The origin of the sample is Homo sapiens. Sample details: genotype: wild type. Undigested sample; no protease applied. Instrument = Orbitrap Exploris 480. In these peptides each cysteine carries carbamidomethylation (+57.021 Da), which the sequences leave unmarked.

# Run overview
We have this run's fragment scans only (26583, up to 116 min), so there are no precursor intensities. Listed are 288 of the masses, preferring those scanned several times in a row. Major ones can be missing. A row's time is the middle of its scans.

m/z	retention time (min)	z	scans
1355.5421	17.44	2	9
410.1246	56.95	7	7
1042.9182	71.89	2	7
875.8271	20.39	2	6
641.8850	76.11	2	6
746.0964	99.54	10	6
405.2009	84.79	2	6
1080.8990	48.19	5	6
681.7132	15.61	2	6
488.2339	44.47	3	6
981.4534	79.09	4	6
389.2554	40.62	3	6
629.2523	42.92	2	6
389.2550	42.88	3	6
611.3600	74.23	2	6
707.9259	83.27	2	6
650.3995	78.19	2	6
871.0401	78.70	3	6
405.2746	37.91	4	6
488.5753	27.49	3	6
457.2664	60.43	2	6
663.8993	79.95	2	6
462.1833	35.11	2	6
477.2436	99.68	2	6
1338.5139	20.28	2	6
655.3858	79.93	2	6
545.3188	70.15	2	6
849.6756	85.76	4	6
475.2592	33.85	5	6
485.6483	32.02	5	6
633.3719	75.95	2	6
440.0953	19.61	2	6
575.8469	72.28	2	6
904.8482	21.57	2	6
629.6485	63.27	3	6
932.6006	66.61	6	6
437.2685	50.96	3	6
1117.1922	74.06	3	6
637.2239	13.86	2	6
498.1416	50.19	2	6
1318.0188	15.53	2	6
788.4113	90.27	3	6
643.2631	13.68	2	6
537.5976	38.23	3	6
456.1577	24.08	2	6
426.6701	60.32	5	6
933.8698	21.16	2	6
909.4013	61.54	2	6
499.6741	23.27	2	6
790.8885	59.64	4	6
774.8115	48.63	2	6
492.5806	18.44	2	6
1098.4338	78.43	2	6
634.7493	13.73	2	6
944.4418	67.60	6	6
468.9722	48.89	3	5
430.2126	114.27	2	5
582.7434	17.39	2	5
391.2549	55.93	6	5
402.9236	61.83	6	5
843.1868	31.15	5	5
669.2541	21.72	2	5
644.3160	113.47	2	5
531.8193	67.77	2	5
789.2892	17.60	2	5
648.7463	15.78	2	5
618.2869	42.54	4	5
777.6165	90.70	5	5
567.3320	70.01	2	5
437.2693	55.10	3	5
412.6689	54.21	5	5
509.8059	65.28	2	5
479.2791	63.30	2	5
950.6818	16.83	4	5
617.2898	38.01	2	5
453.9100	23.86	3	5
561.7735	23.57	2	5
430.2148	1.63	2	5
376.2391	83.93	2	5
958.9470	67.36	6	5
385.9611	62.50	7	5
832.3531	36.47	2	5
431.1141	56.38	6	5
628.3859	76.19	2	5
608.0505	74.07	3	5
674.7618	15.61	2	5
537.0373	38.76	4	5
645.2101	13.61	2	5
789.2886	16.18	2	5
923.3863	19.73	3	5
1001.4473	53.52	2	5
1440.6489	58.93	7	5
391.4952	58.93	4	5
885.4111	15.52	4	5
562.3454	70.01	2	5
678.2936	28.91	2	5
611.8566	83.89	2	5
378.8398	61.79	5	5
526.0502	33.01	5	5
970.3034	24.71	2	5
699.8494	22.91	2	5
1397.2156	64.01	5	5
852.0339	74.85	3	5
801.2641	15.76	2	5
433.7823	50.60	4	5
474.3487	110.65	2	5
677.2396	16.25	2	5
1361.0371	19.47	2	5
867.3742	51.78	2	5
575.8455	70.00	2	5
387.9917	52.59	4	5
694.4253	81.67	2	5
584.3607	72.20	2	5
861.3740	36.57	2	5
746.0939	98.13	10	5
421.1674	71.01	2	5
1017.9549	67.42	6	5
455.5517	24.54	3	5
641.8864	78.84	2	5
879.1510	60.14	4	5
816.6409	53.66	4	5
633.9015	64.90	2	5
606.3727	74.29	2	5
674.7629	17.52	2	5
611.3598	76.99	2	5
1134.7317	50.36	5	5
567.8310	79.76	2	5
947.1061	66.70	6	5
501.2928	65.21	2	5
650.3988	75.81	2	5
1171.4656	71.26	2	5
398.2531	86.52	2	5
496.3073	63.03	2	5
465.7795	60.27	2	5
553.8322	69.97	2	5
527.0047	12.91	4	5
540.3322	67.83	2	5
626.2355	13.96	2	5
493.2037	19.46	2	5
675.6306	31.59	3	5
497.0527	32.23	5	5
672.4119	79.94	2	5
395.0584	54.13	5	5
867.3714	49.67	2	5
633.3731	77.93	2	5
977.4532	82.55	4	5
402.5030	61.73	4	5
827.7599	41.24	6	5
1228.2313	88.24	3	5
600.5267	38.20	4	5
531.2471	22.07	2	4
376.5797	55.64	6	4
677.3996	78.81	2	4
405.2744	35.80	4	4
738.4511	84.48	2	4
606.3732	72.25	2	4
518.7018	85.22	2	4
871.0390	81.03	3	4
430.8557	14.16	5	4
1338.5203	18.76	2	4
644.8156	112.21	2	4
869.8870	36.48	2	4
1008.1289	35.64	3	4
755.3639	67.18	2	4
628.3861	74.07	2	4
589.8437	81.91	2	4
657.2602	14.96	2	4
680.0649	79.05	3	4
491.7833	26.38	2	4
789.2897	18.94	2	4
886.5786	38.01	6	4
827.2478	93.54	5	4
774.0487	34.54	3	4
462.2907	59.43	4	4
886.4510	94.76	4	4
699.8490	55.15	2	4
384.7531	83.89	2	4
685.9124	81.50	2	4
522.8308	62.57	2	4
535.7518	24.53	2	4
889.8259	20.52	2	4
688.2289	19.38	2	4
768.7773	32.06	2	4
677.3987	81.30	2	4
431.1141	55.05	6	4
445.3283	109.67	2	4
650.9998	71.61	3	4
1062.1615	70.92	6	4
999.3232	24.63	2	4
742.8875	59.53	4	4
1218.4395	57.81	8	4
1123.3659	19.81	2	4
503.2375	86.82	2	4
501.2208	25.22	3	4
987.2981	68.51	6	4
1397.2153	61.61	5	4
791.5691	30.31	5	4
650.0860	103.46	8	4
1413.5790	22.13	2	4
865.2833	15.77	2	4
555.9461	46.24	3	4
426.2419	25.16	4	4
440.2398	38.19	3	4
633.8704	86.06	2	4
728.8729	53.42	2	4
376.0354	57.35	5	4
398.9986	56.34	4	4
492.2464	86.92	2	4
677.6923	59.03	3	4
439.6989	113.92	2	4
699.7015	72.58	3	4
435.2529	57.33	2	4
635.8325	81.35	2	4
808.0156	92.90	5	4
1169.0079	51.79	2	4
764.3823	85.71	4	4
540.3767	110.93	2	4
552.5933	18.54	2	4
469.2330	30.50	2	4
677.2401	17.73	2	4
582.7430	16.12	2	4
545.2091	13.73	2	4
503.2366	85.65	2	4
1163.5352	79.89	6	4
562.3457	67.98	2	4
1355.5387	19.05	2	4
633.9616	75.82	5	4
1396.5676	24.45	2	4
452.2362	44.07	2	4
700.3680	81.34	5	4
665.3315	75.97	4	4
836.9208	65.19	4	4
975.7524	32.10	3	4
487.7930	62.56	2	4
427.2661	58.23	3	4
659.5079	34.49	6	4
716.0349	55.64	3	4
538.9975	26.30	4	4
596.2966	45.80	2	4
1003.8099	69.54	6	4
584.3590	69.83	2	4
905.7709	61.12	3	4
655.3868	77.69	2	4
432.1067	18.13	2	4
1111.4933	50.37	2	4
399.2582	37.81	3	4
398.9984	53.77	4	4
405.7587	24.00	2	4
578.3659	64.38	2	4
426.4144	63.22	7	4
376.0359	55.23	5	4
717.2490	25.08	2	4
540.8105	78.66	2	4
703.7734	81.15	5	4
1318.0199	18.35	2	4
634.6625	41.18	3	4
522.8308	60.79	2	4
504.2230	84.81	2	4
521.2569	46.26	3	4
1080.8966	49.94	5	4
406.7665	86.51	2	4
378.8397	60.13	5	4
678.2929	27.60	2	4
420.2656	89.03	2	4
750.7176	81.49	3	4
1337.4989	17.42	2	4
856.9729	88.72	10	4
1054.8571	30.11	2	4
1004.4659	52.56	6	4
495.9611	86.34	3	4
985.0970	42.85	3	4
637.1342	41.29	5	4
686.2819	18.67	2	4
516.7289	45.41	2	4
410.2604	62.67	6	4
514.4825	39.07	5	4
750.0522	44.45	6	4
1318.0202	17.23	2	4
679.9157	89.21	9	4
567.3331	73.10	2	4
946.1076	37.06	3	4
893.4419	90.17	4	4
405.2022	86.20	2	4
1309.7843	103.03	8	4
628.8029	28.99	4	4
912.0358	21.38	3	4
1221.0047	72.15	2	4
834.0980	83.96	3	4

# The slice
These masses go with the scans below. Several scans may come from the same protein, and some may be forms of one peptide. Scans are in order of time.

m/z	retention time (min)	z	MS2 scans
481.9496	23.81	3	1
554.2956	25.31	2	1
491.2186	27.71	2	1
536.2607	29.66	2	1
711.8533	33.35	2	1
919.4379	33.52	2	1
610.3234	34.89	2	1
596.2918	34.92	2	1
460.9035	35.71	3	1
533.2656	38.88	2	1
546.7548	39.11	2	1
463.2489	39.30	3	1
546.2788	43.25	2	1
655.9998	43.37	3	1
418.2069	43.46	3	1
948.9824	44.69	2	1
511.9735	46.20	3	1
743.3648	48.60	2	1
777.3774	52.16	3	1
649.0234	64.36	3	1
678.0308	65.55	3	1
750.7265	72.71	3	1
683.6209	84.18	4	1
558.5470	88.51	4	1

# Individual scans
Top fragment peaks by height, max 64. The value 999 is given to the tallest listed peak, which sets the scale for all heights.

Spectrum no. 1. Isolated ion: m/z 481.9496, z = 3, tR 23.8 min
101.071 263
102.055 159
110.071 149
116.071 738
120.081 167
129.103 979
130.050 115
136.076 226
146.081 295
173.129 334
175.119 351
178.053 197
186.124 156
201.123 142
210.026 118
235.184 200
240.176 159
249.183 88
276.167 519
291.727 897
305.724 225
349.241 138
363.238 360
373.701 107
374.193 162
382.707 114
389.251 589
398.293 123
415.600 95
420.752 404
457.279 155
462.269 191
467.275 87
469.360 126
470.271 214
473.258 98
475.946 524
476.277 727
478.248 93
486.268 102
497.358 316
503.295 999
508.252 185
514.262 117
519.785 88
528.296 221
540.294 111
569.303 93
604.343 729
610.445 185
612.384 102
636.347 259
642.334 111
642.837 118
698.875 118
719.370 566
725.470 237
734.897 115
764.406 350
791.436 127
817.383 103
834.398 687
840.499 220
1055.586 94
Candidate: LRKVIDDTNITR (very high, 99%)
Protein: Keratin, type I cytoskeletal 18 (KRT18, P05783) (or a close relative)
Assignments:
175.119,y1
276.167,y2
389.251,y3
503.295,y4
604.343,y5
719.370,y6
834.398,y7
398.293,b3
497.358,b4
249.183,b4 2+
610.445,b5
305.724,b5 2+
725.470,b6
363.238,b6 2+
840.499,b7
420.752,b7 2+
1055.586,b9
528.296,b9 2+
186.124,y3-H2O 2+
486.268,y4-NH3
240.176,b4-H2O 2+
462.269,b8-H2O 2+
519.785,b9-NH3 2+
469.360,a4
475.946,precursor-H2O 3+
476.277,precursor-NH3 3+

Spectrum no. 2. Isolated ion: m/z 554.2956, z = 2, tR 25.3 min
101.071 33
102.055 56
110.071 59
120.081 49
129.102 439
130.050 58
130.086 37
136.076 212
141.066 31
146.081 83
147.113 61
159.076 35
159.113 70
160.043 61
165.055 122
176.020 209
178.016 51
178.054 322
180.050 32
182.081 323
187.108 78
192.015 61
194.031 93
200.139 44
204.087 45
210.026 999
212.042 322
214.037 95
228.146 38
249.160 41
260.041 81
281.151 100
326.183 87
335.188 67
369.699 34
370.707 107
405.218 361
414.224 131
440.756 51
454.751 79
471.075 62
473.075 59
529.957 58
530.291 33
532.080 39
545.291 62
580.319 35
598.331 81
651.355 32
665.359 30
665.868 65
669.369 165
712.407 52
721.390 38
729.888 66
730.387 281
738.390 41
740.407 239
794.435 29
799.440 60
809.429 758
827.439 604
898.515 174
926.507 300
Candidate: ARPVSSAASVY (very high, 99%)
Protein: Keratin, type I cytoskeletal 18 (KRT18, P05783) (or a close relative)
Assignments:
182.081,y1
281.151,y2
228.146,b2
598.331,b6
669.369,b7
335.188,b7 2+
740.407,b8
370.707,b8 2+
827.439,b9
414.224,b9 2+
926.507,b10
580.319,b6-H2O
651.355,b7-H2O
326.183,b7-H2O 2+
809.429,b9-H2O
405.218,b9-H2O 2+
454.751,b10-H2O 2+
712.407,a8
799.440,a9
898.515,a10
545.291,precursor-H2O 2+
141.066,internal-SA-H2O
159.076,internal-SA
159.113,internal-VS-CO
187.108,internal-VS
136.076,imm Y

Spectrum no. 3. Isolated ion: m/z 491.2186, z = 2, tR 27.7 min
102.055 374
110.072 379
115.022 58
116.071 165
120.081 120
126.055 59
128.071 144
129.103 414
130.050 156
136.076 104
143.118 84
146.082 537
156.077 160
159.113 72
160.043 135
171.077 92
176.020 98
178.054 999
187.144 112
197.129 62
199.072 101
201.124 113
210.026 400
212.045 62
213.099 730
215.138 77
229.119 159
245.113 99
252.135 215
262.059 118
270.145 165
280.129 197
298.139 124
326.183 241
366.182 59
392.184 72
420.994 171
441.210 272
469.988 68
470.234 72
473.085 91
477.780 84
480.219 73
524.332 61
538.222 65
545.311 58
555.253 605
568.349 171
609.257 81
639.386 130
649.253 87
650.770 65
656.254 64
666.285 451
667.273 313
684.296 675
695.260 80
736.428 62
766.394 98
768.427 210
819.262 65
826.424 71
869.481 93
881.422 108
Candidate: [Gln->pyro-Glu]-QSVENDIHG (very high, 99%)
Protein: Keratin, type I cytoskeletal 18 (KRT18, P05783) (or a close relative)
Assignments:
213.099,y2
326.183,y3
441.210,y4
555.253,y5
684.296,y6
392.184,y7 2+
199.072,b2
298.139,b3
656.254,b6
538.222,y5-NH3
666.285,y6-H2O
667.273,y6-NH3
280.129,b3-H2O
171.077,a2
270.145,a3
480.219,internal-NDIH
102.055,imm E
110.072,imm H

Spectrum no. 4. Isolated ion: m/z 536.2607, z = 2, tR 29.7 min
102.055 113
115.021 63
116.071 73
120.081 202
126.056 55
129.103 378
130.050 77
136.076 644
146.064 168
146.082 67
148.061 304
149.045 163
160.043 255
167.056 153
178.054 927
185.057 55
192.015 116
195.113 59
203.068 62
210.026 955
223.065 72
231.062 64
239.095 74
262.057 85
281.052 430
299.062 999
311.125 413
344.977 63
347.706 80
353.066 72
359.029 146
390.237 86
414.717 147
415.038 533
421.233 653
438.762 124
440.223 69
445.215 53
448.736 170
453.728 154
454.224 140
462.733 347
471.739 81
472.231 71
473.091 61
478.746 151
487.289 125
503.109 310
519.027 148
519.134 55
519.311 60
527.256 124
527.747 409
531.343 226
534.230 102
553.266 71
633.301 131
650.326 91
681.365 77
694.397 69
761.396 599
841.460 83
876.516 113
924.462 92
Candidate: DDFRVKYE (very high, 99%)
Protein: Keratin, type I cytoskeletal 18 (KRT18, P05783) (or a close relative)
Assignments:
148.061,y1
311.125,y2
841.460,y6
421.233,y6 2+
478.746,y7 2+
231.062,b2
534.230,b4
633.301,b5
761.396,b6
924.462,b7
462.733,b7 2+
130.050,y1-H2O
453.728,b7-H2O 2+
454.224,b7-NH3 2+
203.068,a2
527.256,precursor-H2O 2+
527.747,precursor-NH3 2+
531.343,internal-FRVK
102.055,imm E
120.081,imm F
136.076,imm Y

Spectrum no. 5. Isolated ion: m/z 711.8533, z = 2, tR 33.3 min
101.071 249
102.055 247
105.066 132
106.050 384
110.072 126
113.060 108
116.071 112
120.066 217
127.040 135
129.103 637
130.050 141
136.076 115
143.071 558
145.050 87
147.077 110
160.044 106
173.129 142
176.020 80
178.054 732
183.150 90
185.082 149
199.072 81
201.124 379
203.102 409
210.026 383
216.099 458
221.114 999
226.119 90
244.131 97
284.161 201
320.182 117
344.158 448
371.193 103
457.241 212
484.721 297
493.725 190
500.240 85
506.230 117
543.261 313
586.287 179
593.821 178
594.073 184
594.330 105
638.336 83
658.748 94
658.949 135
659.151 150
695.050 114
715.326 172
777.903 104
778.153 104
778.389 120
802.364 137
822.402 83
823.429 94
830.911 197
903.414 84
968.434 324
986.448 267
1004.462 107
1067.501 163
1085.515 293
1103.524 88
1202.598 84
Candidate: SQQIEESTTVVTT (very high, 99%)
Protein: Keratin, type I cytoskeletal 18 (KRT18, P05783) (or a close relative)
Assignments:
120.066,y1
221.114,y2
320.182,y3
216.099,b2
344.158,b3
457.241,b4
586.287,b5
715.326,b6
802.364,b7
903.414,b8
1004.462,b9
1103.524,b10
1202.598,b11
102.055,y1-H2O
203.102,y2-H2O
199.072,b2-NH3
986.448,b9-H2O
1085.515,b10-H2O
371.193,internal-QIE
500.240,internal-QIEE
101.071,imm Q

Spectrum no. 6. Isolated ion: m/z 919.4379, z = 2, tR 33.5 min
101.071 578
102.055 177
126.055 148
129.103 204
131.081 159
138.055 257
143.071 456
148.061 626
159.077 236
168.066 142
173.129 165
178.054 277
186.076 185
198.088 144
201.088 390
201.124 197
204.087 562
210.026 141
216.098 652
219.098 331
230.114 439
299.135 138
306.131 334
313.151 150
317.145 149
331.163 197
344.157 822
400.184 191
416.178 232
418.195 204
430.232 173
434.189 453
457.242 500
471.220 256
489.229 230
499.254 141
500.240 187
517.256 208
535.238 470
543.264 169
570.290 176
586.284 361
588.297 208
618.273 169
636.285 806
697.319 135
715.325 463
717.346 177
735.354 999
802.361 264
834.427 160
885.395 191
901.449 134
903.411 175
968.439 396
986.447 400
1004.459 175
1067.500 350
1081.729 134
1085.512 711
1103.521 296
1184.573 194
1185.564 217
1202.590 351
Compared with scan 5, the neutral mass is about 415.17 Da heavier. The peaks in common include scan 5's b4, b5, b6, b7, b8, b9, b10 and b11. Moved by the same mass: that scan's y1 to 535.238 (y5 here), y2 to 636.285 (y6 here), y3 to 735.354 (y7 here).
Candidate: SQQIEESTTVVTTQSAE (very high, 99%)
Protein: Keratin, type I cytoskeletal 18 (KRT18, P05783) (or a close relative)
Assignments:
148.061,y1
219.098,y2
306.131,y3
434.189,y4
535.238,y5
636.285,y6
735.354,y7
834.427,y8
216.098,b2
344.157,b3
457.242,b4
586.284,b5
715.325,b6
802.361,b7
903.411,b8
1004.459,b9
1103.521,b10
1202.590,b11
201.088,y2-H2O
416.178,y4-H2O
618.273,y6-H2O
717.346,y7-H2O
198.088,b2-H2O
697.319,b6-H2O
885.395,b8-H2O
986.447,b9-H2O
1085.512,b10-H2O
1184.573,b11-H2O
1185.564,b11-NH3
131.081,internal-SA-CO
159.077,internal-SA
173.129,internal-TV-CO
201.124,internal-TV
230.114,internal-TQ
299.135,internal-TQS-H2O
313.151,internal-TTQ-H2O
317.145,internal-TQS
331.163,internal-TTQ
418.195,internal-TTQS
430.232,internal-VTTQ
499.254,internal-QQIE
500.240,internal-QIEE
101.071,imm Q
102.055,imm E

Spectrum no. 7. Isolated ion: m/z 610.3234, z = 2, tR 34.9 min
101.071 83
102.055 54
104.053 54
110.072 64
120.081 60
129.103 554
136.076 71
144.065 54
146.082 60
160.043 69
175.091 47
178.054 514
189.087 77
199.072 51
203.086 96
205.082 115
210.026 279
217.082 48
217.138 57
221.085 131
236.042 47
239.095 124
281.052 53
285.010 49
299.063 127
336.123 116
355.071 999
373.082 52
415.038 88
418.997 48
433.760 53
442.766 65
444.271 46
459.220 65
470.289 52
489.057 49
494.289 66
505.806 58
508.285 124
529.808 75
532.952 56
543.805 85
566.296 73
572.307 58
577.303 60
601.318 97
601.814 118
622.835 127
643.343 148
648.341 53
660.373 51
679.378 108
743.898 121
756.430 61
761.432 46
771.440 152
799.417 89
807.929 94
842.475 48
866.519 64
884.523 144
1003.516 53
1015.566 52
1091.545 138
Candidate: KSQDLAKIMAD (very high, 99%)
Protein: Keratin, type I cytoskeletal 18 (KRT18, P05783) (or a close relative)
Assignments:
205.082,y2
336.123,y3
577.303,y5
648.341,y6
761.432,y7
1091.545,y10
459.220,b4
572.307,b5
643.343,b6
771.440,b7
884.523,b8
442.766,b8 2+
1015.566,b9
508.285,b9 2+
543.805,b10 2+
866.519,b8-H2O
433.760,b8-H2O 2+
601.318,precursor-H2O 2+
601.814,precursor-NH3 2+
101.071,imm Q
104.053,imm M

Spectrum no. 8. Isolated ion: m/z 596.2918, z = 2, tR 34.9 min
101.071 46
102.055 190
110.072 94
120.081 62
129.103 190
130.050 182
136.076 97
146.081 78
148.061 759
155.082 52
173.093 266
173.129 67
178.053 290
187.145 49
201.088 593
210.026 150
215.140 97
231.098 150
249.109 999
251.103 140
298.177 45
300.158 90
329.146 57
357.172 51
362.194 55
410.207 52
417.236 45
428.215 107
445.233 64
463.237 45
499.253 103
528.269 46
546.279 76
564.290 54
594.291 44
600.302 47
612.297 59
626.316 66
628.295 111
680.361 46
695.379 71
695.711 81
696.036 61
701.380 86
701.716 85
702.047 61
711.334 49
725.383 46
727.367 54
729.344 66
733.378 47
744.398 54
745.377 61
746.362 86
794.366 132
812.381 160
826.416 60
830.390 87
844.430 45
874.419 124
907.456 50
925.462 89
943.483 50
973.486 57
Candidate: AEVGAAETTLTE (very high, 99%)
Protein: Keratin, type I cytoskeletal 18 (KRT18, P05783) (or a close relative)
Assignments:
148.061,y1
249.109,y2
362.194,y3
463.237,y4
564.290,y5
201.088,b2
300.158,b3
428.215,b5
499.253,b6
628.295,b7
729.344,b8
830.390,b9
943.483,b10
130.050,y1-H2O
231.098,y2-H2O
445.233,y4-H2O
546.279,y5-H2O
746.362,y7-H2O
874.419,y9-H2O
973.486,y10-H2O
410.207,b5-H2O
711.334,b8-H2O
812.381,b9-H2O
925.462,b10-H2O
173.093,a2
600.302,a7
187.145,internal-TL-CO
215.140,internal-TL
329.146,internal-GAAE
417.236,internal-TTLT
102.055,imm E

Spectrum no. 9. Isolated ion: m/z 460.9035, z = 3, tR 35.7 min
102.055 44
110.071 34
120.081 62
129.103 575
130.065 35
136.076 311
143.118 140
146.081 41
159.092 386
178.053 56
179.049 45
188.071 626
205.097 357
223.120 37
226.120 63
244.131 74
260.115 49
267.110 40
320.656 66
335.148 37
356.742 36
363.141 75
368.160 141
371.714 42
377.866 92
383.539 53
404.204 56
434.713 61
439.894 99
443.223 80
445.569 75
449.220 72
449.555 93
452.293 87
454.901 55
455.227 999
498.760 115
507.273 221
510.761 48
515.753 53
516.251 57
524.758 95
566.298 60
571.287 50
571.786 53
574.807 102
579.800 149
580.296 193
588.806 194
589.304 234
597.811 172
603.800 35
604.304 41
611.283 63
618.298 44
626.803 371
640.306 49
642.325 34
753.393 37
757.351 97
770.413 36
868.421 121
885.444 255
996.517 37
Candidate: KNREELDKYW (very high, 99%)
Protein: Keratin, type I cytoskeletal 18 (KRT18, P05783) (or a close relative)
Assignments:
205.097,y1
368.160,y2
611.283,y4
626.803,y9 2+
770.413,b6
885.444,b7
443.223,b7 2+
507.273,b8 2+
588.806,b9 2+
226.120,b2-NH3
640.306,b5-NH3
320.656,b5-NH3 2+
753.393,b6-NH3
868.421,b7-NH3
434.713,b7-NH3 2+
996.517,b8-NH3
498.760,b8-NH3 2+
579.800,b9-H2O 2+
580.296,b9-NH3 2+
454.901,precursor-H2O 3+
455.227,precursor-NH3 3+
244.131,internal-DK
102.055,imm E
136.076,imm Y
159.092,imm W
589.304,b9 2+ 13C

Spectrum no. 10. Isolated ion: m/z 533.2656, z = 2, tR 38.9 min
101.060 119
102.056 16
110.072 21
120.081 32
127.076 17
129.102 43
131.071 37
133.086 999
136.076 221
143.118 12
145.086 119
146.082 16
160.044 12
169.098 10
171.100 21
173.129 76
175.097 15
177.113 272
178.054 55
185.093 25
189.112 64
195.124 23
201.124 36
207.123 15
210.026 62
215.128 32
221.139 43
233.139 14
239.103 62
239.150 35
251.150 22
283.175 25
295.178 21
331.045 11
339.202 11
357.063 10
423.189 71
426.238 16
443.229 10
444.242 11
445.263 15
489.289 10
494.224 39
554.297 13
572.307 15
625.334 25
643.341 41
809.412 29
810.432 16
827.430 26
Candidate: SLGSVQAPSYG (very high, 99%)
Protein: Keratin, type I cytoskeletal 18 (KRT18, P05783) (or a close relative)
Assignments:
239.103,y2
423.189,y4
494.224,y5
201.124,b2
444.242,b5
572.307,b6
643.341,b7
827.430,b9
426.238,b5-H2O
554.297,b6-H2O
625.334,b7-H2O
809.412,b9-H2O
173.129,a2
136.076,imm Y

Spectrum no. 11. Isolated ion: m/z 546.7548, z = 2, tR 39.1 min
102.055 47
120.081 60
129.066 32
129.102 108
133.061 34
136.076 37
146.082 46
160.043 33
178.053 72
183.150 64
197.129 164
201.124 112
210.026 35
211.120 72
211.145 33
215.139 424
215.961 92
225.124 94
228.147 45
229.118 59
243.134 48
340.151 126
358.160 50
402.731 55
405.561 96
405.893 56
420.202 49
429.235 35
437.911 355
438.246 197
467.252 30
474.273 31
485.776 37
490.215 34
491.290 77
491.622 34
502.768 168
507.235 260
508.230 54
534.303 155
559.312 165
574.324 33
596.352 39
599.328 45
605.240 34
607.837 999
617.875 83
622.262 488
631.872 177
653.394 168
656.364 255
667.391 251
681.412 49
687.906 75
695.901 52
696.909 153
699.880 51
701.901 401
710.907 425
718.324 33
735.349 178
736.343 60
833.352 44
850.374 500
Candidate: EIDLDSMRN (very high, 99%)
Protein: Keratin, type I cytoskeletal 18 (KRT18, P05783) (or a close relative)
Assignments:
133.061,y1
420.202,y3
507.235,y4
622.262,y5
735.349,y6
850.374,y7
243.134,b2
358.160,b3
605.240,y5-NH3
718.324,y6-NH3
833.352,y7-NH3
225.124,b2-H2O
340.151,b3-H2O
102.055,a1
215.139,a2

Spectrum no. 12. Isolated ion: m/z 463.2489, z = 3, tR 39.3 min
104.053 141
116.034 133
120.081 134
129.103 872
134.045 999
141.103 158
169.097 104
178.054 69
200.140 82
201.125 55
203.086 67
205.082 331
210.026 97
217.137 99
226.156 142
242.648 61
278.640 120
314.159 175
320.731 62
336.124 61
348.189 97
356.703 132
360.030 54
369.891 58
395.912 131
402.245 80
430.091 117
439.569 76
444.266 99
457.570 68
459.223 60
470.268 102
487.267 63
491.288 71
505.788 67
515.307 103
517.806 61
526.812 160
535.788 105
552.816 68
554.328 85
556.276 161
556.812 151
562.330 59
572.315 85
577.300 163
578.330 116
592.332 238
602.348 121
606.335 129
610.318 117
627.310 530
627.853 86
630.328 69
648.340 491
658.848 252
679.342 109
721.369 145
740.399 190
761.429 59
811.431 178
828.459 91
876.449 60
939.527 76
Against scan 7, the neutral mass is about 168.09 Da heavier. Recurring here: that scan's y2, y3, y5, y6 and y7. Shifted by that mass, divided by the ion's charge: that scan's b4 to 627.310 (b6 here), b5 to 740.399 (b7 here), b6 to 811.431 (b8 here), b7 to 939.527 (b9 here), b8 2+ to 526.812 (b10 2+ here).
Candidate: APKSQDLAKIMAD (very high, 99%)
Protein: Keratin, type I cytoskeletal 18 (KRT18, P05783) (or a close relative)
Assignments:
134.045,y1
205.082,y2
336.124,y3
577.300,y5
648.340,y6
761.429,y7
876.449,y8
610.318,y11 2+
658.848,y12 2+
439.569,y12 3+
169.097,b2
627.310,b6
314.159,b6 2+
740.399,b7
811.431,b8
939.527,b9
470.268,b9 2+
526.812,b10 2+
592.332,b11 2+
627.853,b12 2+
116.034,y1-H2O
630.328,y6-H2O
517.806,b10-H2O 2+
141.103,a2
457.570,precursor-NH3 3+
200.140,internal-AK
203.086,internal-MA
226.156,internal-PK
444.266,internal-AKIM
459.223,internal-KSQD
556.276,internal-PKSQD
104.053,imm M

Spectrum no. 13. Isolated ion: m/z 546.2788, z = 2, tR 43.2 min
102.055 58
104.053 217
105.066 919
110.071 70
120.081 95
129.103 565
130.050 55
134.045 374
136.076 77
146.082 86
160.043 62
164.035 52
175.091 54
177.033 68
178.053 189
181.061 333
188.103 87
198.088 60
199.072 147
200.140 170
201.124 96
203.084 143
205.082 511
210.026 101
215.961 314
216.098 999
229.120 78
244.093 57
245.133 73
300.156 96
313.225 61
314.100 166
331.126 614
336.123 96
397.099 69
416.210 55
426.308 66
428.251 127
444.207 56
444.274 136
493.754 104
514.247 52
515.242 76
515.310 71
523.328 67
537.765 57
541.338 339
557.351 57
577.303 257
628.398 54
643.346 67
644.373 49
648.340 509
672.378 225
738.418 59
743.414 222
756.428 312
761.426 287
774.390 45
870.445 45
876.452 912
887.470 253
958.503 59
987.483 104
Compared with scan 7, this peptide measures about 128.09 Da lighter. The peaks in common include that scan's y2, y3, y5, y6 and y7. Moved by the same mass: that scan's b4 to 331.126 (b3 here), b5 to 444.207 (b4 here), b6 to 515.242 (b5 here), b7 to 643.346 (b6 here), b8 to 756.428 (b7 here).
Candidate: SQDLAKIMAD (high, 90%)
Protein: Keratin, type I cytoskeletal 18 (KRT18, P05783) (or a close relative)
Assignments:
134.045,y1
205.082,y2
336.123,y3
577.303,y5
648.340,y6
761.426,y7
876.452,y8
216.098,b2
331.126,b3
444.207,b4
515.242,b5
643.346,b6
756.428,b7
887.470,b8
958.503,b9
743.414,y7-H2O
987.483,y9-NH3
493.754,y9-H2O 2+
198.088,b2-H2O
199.072,b2-NH3
314.100,b3-NH3
738.418,b7-H2O
870.445,b8-NH3
188.103,a2
537.765,precursor-NH3 2+
175.091,internal-MA-CO
200.140,internal-AK
201.124,internal-DL-CO
203.084,internal-MA
229.120,internal-DL
244.093,internal-QD
245.133,internal-IM
300.156,internal-DLA
313.225,internal-LAK
426.308,internal-LAKI
428.251,internal-DLAK
104.053,imm M

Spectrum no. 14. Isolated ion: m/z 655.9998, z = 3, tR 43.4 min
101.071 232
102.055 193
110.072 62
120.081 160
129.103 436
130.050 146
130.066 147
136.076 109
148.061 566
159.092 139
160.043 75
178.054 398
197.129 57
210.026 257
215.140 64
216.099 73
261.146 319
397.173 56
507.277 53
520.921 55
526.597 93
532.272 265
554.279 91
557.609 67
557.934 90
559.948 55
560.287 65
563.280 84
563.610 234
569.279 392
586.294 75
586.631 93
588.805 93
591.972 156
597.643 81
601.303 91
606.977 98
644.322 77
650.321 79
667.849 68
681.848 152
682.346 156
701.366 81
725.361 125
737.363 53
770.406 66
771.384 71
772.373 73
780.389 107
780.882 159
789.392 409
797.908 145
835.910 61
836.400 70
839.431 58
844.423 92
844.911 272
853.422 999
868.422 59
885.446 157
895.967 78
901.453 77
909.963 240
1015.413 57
Compared with scan 9, this peptide measures about 585.29 Da heavier. Recurring here: scan 9's b7, b8 2+ and b9 2+.
Candidate: KNREELDKYWSQQIE (high, 90%)
Protein: Keratin, type I cytoskeletal 18 (KRT18, P05783) (or a close relative)
Assignments:
148.061,y1
261.146,y2
885.446,b7
507.277,b8 2+
588.805,b9 2+
681.848,b10 2+
725.361,b11 2+
789.392,b12 2+
853.422,b13 2+
909.963,b14 2+
130.050,y1-H2O
772.373,y6-H2O
868.422,b7-NH3
780.389,b12-H2O 2+
780.882,b12-NH3 2+
844.423,b13-H2O 2+
844.911,b13-NH3 2+
901.453,b14-NH3 2+
650.321,precursor-NH3 3+
216.099,internal-SQ
101.071,imm Q
102.055,imm E
136.076,imm Y
159.092,imm W
682.346,b10 2+ 13C

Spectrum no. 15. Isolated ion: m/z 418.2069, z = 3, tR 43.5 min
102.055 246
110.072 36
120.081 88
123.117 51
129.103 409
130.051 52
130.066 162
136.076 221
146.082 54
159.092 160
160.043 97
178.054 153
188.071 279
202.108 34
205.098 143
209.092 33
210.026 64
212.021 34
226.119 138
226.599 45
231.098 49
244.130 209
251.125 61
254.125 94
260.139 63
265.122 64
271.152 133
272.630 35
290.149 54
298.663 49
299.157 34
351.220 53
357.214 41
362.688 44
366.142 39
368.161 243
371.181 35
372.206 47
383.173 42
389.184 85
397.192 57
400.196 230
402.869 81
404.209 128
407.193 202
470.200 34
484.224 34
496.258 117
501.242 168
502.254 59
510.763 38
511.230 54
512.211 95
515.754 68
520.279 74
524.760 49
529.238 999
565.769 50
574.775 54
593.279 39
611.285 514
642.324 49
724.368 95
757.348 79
Relative to scan 9, the neutral mass is about 128.09 Da lighter. The peaks in common include scan 9's y1, y2 and y4. Shifted by that mass, divided by the ion's charge: scan 9's b6 to 642.324 (b5 here), b7 to 757.348 (b6 here), b9 2+ to 524.760 (b8 2+ here).
Candidate: NREELDKYW (very high, 99%)
Protein: Keratin, type I cytoskeletal 18 (KRT18, P05783) (or a close relative)
Assignments:
205.098,y1
368.161,y2
496.258,y3
611.285,y4
724.368,y5
362.688,y5 2+
271.152,b2
400.196,b3
529.238,b4
265.122,b4 2+
642.324,b5
757.348,b6
524.760,b8 2+
593.279,y4-H2O
254.125,b2-NH3
383.173,b3-NH3
511.230,b4-H2O
512.211,b4-NH3
515.754,b8-H2O 2+
501.242,a4
244.130,internal-DK
357.214,internal-LDK
407.193,internal-DKY
520.279,internal-LDKY
102.055,imm E
136.076,imm Y
159.092,imm W

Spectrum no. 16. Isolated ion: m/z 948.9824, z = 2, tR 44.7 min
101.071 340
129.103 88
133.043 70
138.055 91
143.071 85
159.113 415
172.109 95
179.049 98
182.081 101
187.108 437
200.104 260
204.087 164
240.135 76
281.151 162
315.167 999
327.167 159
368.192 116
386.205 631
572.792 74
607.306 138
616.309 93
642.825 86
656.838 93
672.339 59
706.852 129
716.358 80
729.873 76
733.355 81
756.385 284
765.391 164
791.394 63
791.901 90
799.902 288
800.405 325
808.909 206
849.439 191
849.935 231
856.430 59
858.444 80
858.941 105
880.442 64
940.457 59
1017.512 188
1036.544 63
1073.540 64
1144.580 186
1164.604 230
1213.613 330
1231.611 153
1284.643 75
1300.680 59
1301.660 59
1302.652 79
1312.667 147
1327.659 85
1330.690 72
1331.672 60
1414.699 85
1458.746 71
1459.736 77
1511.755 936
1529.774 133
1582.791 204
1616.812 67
Relative to scan 2, the neutral mass is about 789.37 Da heavier. Recurring here: that scan's y1 and y2. Shifted by that mass, divided by the ion's charge: scan 2's b2 to 1017.512 (b10 here), b7 to 1458.746 (b15 here), b7 2+ to 729.873 (b15 2+ here), b8 to 1529.774 (b16 here), b8 2+ to 765.391 (b16 2+ here).
Candidate: SVQAPSYGARPVSSAASVY (very high, 99%)
Protein: Keratin, type I cytoskeletal 18 (KRT18, P05783) (or a close relative)
Assignments:
182.081,y1
281.151,y2
880.442,y9
1036.544,y10
1164.604,y12
1327.659,y13
1414.699,y14
1511.755,y15
756.385,y15 2+
1582.791,y16
791.901,y16 2+
187.108,b2
315.167,b3
386.205,b4
733.355,b7
1017.512,b10
1300.680,b13
1458.746,b15
729.873,b15 2+
1529.774,b16
765.391,b16 2+
1616.812,b17
808.909,b17 2+
858.444,b18 2+
368.192,b4-H2O
799.902,b17-H2O 2+
849.439,b18-H2O 2+
849.935,b18-NH3 2+
159.113,a2
940.457,precursor-NH3 2+
172.109,internal-QA-CO
200.104,internal-QA
101.071,imm Q
800.405,b17-H2O 2+ 13C
858.941,b18 2+ 13C

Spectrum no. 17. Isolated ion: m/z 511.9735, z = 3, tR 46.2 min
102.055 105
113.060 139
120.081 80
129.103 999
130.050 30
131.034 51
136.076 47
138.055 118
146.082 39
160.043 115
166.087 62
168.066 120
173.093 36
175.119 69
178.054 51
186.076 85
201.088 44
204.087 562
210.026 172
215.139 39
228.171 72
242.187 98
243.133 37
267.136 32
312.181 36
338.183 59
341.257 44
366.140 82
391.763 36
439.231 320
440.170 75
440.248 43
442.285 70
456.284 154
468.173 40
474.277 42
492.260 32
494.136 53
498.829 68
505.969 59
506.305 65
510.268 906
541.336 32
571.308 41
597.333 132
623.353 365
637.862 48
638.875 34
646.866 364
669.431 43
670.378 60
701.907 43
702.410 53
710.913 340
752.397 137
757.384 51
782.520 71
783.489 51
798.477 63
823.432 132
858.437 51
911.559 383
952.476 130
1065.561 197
Candidate: IKVKLEAEIATYR (very high, 99%)
Protein: Keratin, type I cytoskeletal 18 (KRT18, P05783) (or a close relative)
Assignments:
175.119,y1
338.183,y2
439.231,y3
510.268,y4
623.353,y5
312.181,y5 2+
752.397,y6
823.432,y7
952.476,y8
1065.561,y9
597.333,y10 2+
646.866,y11 2+
710.913,y12 2+
474.277,y12 3+
242.187,b2
341.257,b3
782.520,b7
391.763,b7 2+
911.559,b8
456.284,b8 2+
492.260,y4-H2O
637.862,y11-H2O 2+
701.907,y12-H2O 2+
505.969,precursor-H2O 3+
173.093,internal-AT
201.088,internal-EA
215.139,internal-LE-CO
228.171,internal-KV
243.133,internal-LE
102.055,imm E
136.076,imm Y
506.305,precursor-H2O 3+ 13C
702.410,y12-H2O 2+ 13C

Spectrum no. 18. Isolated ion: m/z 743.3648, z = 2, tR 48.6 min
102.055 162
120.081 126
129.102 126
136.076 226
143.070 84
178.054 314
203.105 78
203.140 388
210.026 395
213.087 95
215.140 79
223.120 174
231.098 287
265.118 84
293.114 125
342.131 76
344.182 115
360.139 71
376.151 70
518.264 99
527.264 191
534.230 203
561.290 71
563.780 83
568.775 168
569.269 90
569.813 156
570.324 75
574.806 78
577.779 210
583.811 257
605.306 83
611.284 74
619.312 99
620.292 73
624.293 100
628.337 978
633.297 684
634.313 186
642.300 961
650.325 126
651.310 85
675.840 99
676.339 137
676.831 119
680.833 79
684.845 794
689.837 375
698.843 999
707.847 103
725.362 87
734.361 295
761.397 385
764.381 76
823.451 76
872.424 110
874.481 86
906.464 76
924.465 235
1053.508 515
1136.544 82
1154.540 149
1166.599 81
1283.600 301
Compared with scan 4, this peptide measures about 414.21 Da heavier. Recurring here: scan 4's b4, b5, b6 and b7. Moved by the same mass, divided by the ion's charge: that scan's y6 2+ to 628.337 (y10 2+ here).
Candidate: DDFRVKYETELA (very high, 99%)
Protein: Keratin, type I cytoskeletal 18 (KRT18, P05783) (or a close relative)
Assignments:
203.140,y2
628.337,y10 2+
534.230,b4
633.297,b5
761.397,b6
924.465,b7
1053.508,b8
527.264,b8 2+
1154.540,b9
577.779,b9 2+
1283.600,b10
642.300,b10 2+
698.843,b11 2+
906.464,b7-H2O
1136.544,b9-H2O
568.775,b9-H2O 2+
569.269,b9-NH3 2+
689.837,b11-H2O 2+
605.306,a5
734.361,precursor-H2O 2+
203.105,internal-ET-CO
213.087,internal-ET-H2O
231.098,internal-ET
265.118,internal-YE-CO
293.114,internal-YE
342.131,internal-ETE-H2O
344.182,internal-TEL
360.139,internal-ETE
102.055,imm E
120.081,imm F
136.076,imm Y

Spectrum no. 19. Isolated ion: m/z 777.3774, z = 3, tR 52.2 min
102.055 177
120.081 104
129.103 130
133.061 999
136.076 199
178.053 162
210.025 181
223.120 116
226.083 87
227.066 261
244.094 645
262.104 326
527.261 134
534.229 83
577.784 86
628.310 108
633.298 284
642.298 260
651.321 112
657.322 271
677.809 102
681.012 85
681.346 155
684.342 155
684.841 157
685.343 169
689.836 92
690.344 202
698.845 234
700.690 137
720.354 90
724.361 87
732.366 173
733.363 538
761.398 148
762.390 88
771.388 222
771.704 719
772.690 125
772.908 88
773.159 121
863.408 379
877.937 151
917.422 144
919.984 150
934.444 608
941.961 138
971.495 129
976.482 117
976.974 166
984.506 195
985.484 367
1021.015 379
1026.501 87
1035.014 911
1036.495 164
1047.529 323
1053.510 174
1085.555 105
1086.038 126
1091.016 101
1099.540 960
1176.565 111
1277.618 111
Compared with scan 18, this peptide measures about 844.40 Da heavier. The peaks in common include that scan's b4, b5, b6, b8, b8 2+, b9 2+, b10 2+ and b11 2+. Moved by the same mass: that scan's y2 to 1047.529 (y9 here).
Candidate: DDFRVKYETELAMRQSVEN (very high, 99%)
Protein: Keratin, type I cytoskeletal 18 (KRT18, P05783) (or a close relative)
Assignments:
133.061,y1
262.104,y2
732.366,y6
863.408,y7
934.444,y8
1047.529,y9
1176.565,y10
1277.618,y11
700.690,y17 3+
534.229,b4
633.298,b5
761.398,b6
1053.510,b8
527.261,b8 2+
577.784,b9 2+
642.298,b10 2+
698.845,b11 2+
877.937,b14 2+
941.961,b15 2+
985.484,b16 2+
1035.014,b17 2+
1099.540,b18 2+
244.094,y2-H2O
917.422,y8-NH3
689.836,b11-H2O 2+
976.482,b16-H2O 2+
976.974,b16-NH3 2+
1026.501,b17-NH3 2+
1091.016,b18-NH3 2+
771.704,precursor-NH3 3+
102.055,imm E
120.081,imm F
136.076,imm Y

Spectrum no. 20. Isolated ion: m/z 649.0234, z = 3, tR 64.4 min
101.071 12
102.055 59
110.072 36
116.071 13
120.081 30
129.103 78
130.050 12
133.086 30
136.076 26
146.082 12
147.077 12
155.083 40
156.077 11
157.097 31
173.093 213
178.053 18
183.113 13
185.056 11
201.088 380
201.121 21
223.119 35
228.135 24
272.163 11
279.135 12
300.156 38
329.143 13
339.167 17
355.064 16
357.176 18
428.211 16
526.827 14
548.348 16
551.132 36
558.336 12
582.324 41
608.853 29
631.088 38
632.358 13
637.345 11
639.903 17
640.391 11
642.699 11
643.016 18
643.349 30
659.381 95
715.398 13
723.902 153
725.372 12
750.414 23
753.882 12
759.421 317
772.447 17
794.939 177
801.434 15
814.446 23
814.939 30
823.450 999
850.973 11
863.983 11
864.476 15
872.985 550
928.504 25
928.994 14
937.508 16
Compared with scan 8, the neutral mass is about 753.48 Da heavier. Recurring here: scan 8's b2, b3 and b5.
Candidate: AEVGAAETTLTELRRTVQ (high, 90%)
Protein: Keratin, type I cytoskeletal 18 (KRT18, P05783) (or a close relative)
Assignments:
147.077,y1
558.336,y9 2+
608.853,y10 2+
659.381,y11 2+
723.902,y12 2+
759.421,y13 2+
794.939,y14 2+
823.450,y15 2+
872.985,y16 2+
582.324,y16 3+
937.508,y17 2+
201.088,b2
300.156,b3
357.176,b4
428.211,b5
130.050,y1-NH3
228.135,y2-H2O
750.414,y13-H2O 2+
814.446,y15-H2O 2+
814.939,y15-NH3 2+
863.983,y16-H2O 2+
864.476,y16-NH3 2+
928.504,y17-H2O 2+
928.994,y17-NH3 2+
339.167,b4-H2O
173.093,a2
272.163,a3
643.016,precursor-H2O 3+
643.349,precursor-NH3 3+
129.103,internal-VG-CO
157.097,internal-VG
101.071,imm Q
102.055,imm E

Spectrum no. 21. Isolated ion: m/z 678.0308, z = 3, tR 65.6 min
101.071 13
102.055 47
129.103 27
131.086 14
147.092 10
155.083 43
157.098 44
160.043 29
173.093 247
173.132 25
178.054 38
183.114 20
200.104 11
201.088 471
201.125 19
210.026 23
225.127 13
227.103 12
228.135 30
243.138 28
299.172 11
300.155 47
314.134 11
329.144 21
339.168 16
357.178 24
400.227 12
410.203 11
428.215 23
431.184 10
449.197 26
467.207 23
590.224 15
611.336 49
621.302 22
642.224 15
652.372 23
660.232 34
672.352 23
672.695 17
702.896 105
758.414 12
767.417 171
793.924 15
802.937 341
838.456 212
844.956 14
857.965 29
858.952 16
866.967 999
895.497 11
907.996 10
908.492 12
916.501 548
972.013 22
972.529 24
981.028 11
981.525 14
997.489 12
Against scan 20, the neutral mass is about 87.02 Da heavier. The peaks in common include that scan's b2, b3, b4 and b5. Shifted by that mass, divided by the ion's charge: scan 20's y10 2+ to 652.372 (y11 2+ here), y11 2+ to 702.896 (y12 2+ here), y12 2+ to 767.417 (y13 2+ here), y13 2+ to 802.937 (y14 2+ here), y14 2+ to 838.456 (y15 2+ here).
Candidate: AEVGAAETTLTELRRTVQS (high, 90%)
Protein: Keratin, type I cytoskeletal 18 (KRT18, P05783) (or a close relative)
Assignments:
652.372,y11 2+
702.896,y12 2+
767.417,y13 2+
802.937,y14 2+
838.456,y15 2+
866.967,y16 2+
916.501,y17 2+
611.336,y17 3+
981.028,y18 2+
201.088,b2
300.155,b3
357.178,b4
428.215,b5
758.414,y13-H2O 2+
793.924,y14-H2O 2+
857.965,y16-H2O 2+
907.996,y17-NH3 2+
972.013,y18-H2O 2+
339.168,b4-H2O
410.203,b5-H2O
173.093,a2
672.352,precursor-NH3 3+
129.103,internal-VG-CO
157.098,internal-VG
183.114,internal-TV-H2O
200.104,internal-GAA
201.125,internal-TV
228.135,internal-VQ
299.172,internal-VGAA
329.144,internal-GAAE
101.071,imm Q
102.055,imm E
908.492,y17-NH3 2+ 13C
981.525,y18 2+ 13C

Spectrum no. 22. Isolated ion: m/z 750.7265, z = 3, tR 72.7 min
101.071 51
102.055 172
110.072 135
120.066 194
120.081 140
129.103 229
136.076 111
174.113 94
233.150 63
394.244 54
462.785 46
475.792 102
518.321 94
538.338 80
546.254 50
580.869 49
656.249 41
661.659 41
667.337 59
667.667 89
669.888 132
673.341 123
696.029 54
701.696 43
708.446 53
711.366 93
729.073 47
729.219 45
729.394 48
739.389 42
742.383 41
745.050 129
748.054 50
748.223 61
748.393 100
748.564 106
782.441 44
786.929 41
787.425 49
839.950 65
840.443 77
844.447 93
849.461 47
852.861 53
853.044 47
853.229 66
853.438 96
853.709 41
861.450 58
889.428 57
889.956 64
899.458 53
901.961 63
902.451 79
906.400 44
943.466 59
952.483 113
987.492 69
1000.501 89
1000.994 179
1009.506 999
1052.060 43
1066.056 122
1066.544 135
Candidate: [Gln->pyro-Glu]-QSVENDIHGLRKVIDDTNIT (high, 90%)
Protein: Keratin, type I cytoskeletal 18 (KRT18, P05783) (or a close relative)
Assignments:
120.066,y1
233.150,y2
656.249,b6
906.400,b8
786.929,b14 2+
844.447,b15 2+
901.961,b16 2+
952.483,b17 2+
1009.506,b18 2+
1066.056,b19 2+
102.055,y1-H2O
943.466,b17-H2O 2+
1000.501,b18-H2O 2+
1000.994,b18-NH3 2+
745.050,precursor-NH3 3+
101.071,imm Q
110.072,imm H
787.425,b14 2+ 13C

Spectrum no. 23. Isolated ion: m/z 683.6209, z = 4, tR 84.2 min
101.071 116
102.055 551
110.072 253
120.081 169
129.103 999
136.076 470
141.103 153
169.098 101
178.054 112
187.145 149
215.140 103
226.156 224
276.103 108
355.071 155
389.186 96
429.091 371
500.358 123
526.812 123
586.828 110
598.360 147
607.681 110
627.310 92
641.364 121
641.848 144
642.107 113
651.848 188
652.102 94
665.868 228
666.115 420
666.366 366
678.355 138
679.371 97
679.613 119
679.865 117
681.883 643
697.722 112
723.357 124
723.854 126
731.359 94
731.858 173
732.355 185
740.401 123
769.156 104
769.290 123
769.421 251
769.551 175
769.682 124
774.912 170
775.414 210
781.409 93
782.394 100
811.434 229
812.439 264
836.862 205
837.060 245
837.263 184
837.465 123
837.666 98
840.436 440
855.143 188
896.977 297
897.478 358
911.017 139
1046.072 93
Relative to scan 12, the neutral mass is about 1343.73 Da heavier. Shared peaks include that scan's b2, b6, b7, b8 and b10 2+.
Candidate: APKSQDLAKIMADIRAQYDELARK (high, 90%)
Protein: Keratin, type I cytoskeletal 18 (KRT18, P05783) (or a close relative)
Assignments:
681.883,y11 2+
774.912,y13 2+
840.436,y14 2+
896.977,y15 2+
812.439,y21 3+
665.868,y23 4+
169.098,b2
627.310,b6
740.401,b7
811.434,b8
526.812,b10 2+
129.103,y1-H2O
141.103,a2
679.371,precursor-NH3 4+
101.071,imm Q
102.055,imm E
136.076,imm Y
666.115,y23 4+ 13C
666.366,y23 4+ 13C2
775.414,y13 2+ 13C
897.478,y15 2+ 13C

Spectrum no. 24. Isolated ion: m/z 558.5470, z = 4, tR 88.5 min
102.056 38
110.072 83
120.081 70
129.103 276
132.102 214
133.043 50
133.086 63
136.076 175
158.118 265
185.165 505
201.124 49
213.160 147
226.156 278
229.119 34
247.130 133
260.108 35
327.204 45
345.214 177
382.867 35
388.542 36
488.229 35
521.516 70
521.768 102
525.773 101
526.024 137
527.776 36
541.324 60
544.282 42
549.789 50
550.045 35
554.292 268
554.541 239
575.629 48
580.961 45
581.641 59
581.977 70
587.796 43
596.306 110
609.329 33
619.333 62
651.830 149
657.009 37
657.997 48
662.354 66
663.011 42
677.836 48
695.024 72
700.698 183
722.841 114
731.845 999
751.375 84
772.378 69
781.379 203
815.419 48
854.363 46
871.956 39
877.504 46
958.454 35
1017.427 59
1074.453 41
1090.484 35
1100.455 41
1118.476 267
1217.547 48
Candidate: KGPQVRDWSHYFKIIEDL (very high, 99%)
Protein: Keratin, type I cytoskeletal 18 (KRT18, P05783) (or a close relative)
Assignments:
132.102,y1
247.130,y2
877.504,y7
527.776,b9 2+
596.306,b10 2+
677.836,b11 2+
751.375,b12 2+
815.419,b13 2+
871.956,b14 2+
581.641,b14 3+
619.333,b15 3+
662.354,b16 3+
700.698,b17 3+
229.119,y2-H2O
133.086,b3-H2O 2+
587.796,b10-NH3 2+
554.292,precursor-NH3 4+
102.056,imm E
110.072,imm H
120.081,imm F
136.076,imm Y
554.541,precursor-NH3 4+ 13C
581.977,b14 3+ 13C

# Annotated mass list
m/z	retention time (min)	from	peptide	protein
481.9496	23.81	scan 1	LRKVIDDTNITR	KRT18 (or a close relative)
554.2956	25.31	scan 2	ARPVSSAASVY	KRT18 (or a close relative)
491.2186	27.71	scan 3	[Gln->pyro-Glu]-QSVENDIHG	KRT18 (or a close relative)
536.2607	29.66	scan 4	DDFRVKYE	KRT18 (or a close relative)
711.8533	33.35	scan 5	SQQIEESTTVVTT	KRT18 (or a close relative)
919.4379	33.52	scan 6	SQQIEESTTVVTTQSAE	KRT18 (or a close relative)
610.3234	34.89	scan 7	KSQDLAKIMAD	KRT18 (or a close relative)
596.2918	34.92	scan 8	AEVGAAETTLTE	KRT18 (or a close relative)
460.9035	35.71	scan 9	KNREELDKYW	KRT18 (or a close relative)
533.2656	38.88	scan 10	SLGSVQAPSYG	KRT18 (or a close relative)
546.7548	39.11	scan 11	EIDLDSMRN	KRT18 (or a close relative)
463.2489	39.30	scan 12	APKSQDLAKIMAD	KRT18 (or a close relative)
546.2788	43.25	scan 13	SQDLAKIMAD	KRT18 (or a close relative)
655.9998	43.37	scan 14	KNREELDKYWSQQIE	KRT18 (or a close relative)
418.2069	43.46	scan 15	NREELDKYW	KRT18 (or a close relative)
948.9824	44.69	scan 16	SVQAPSYGARPVSSAASVY	KRT18 (or a close relative)
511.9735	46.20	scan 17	IKVKLEAEIATYR	KRT18 (or a close relative)
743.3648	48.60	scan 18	DDFRVKYETELA	KRT18 (or a close relative)
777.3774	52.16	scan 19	DDFRVKYETELAMRQSVEN	KRT18 (or a close relative)
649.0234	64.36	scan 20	AEVGAAETTLTELRRTVQ	KRT18 (or a close relative)
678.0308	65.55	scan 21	AEVGAAETTLTELRRTVQS	KRT18 (or a close relative)
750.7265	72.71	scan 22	[Gln->pyro-Glu]-QSVENDIHGLRKVIDDTNIT	KRT18 (or a close relative)
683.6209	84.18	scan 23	APKSQDLAKIMADIRAQYDELARK	KRT18 (or a close relative)
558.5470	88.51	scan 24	KGPQVRDWSHYFKIIEDL	KRT18 (or a close relative)

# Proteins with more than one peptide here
- Scans 1, 2, 3, 4, 5, 6, 7, 8, 9, 10, 11, 12, 13, 14, 15, 16, 17, 18, 19, 20, 21, 22, 23 and 24: 24 peptides of Keratin, type I cytoskeletal 18 (KRT18, P05783). These scans cover residues 15-36, 119-136, 162-196, 239-305, 307-315 and 369-381 of its 430 residues.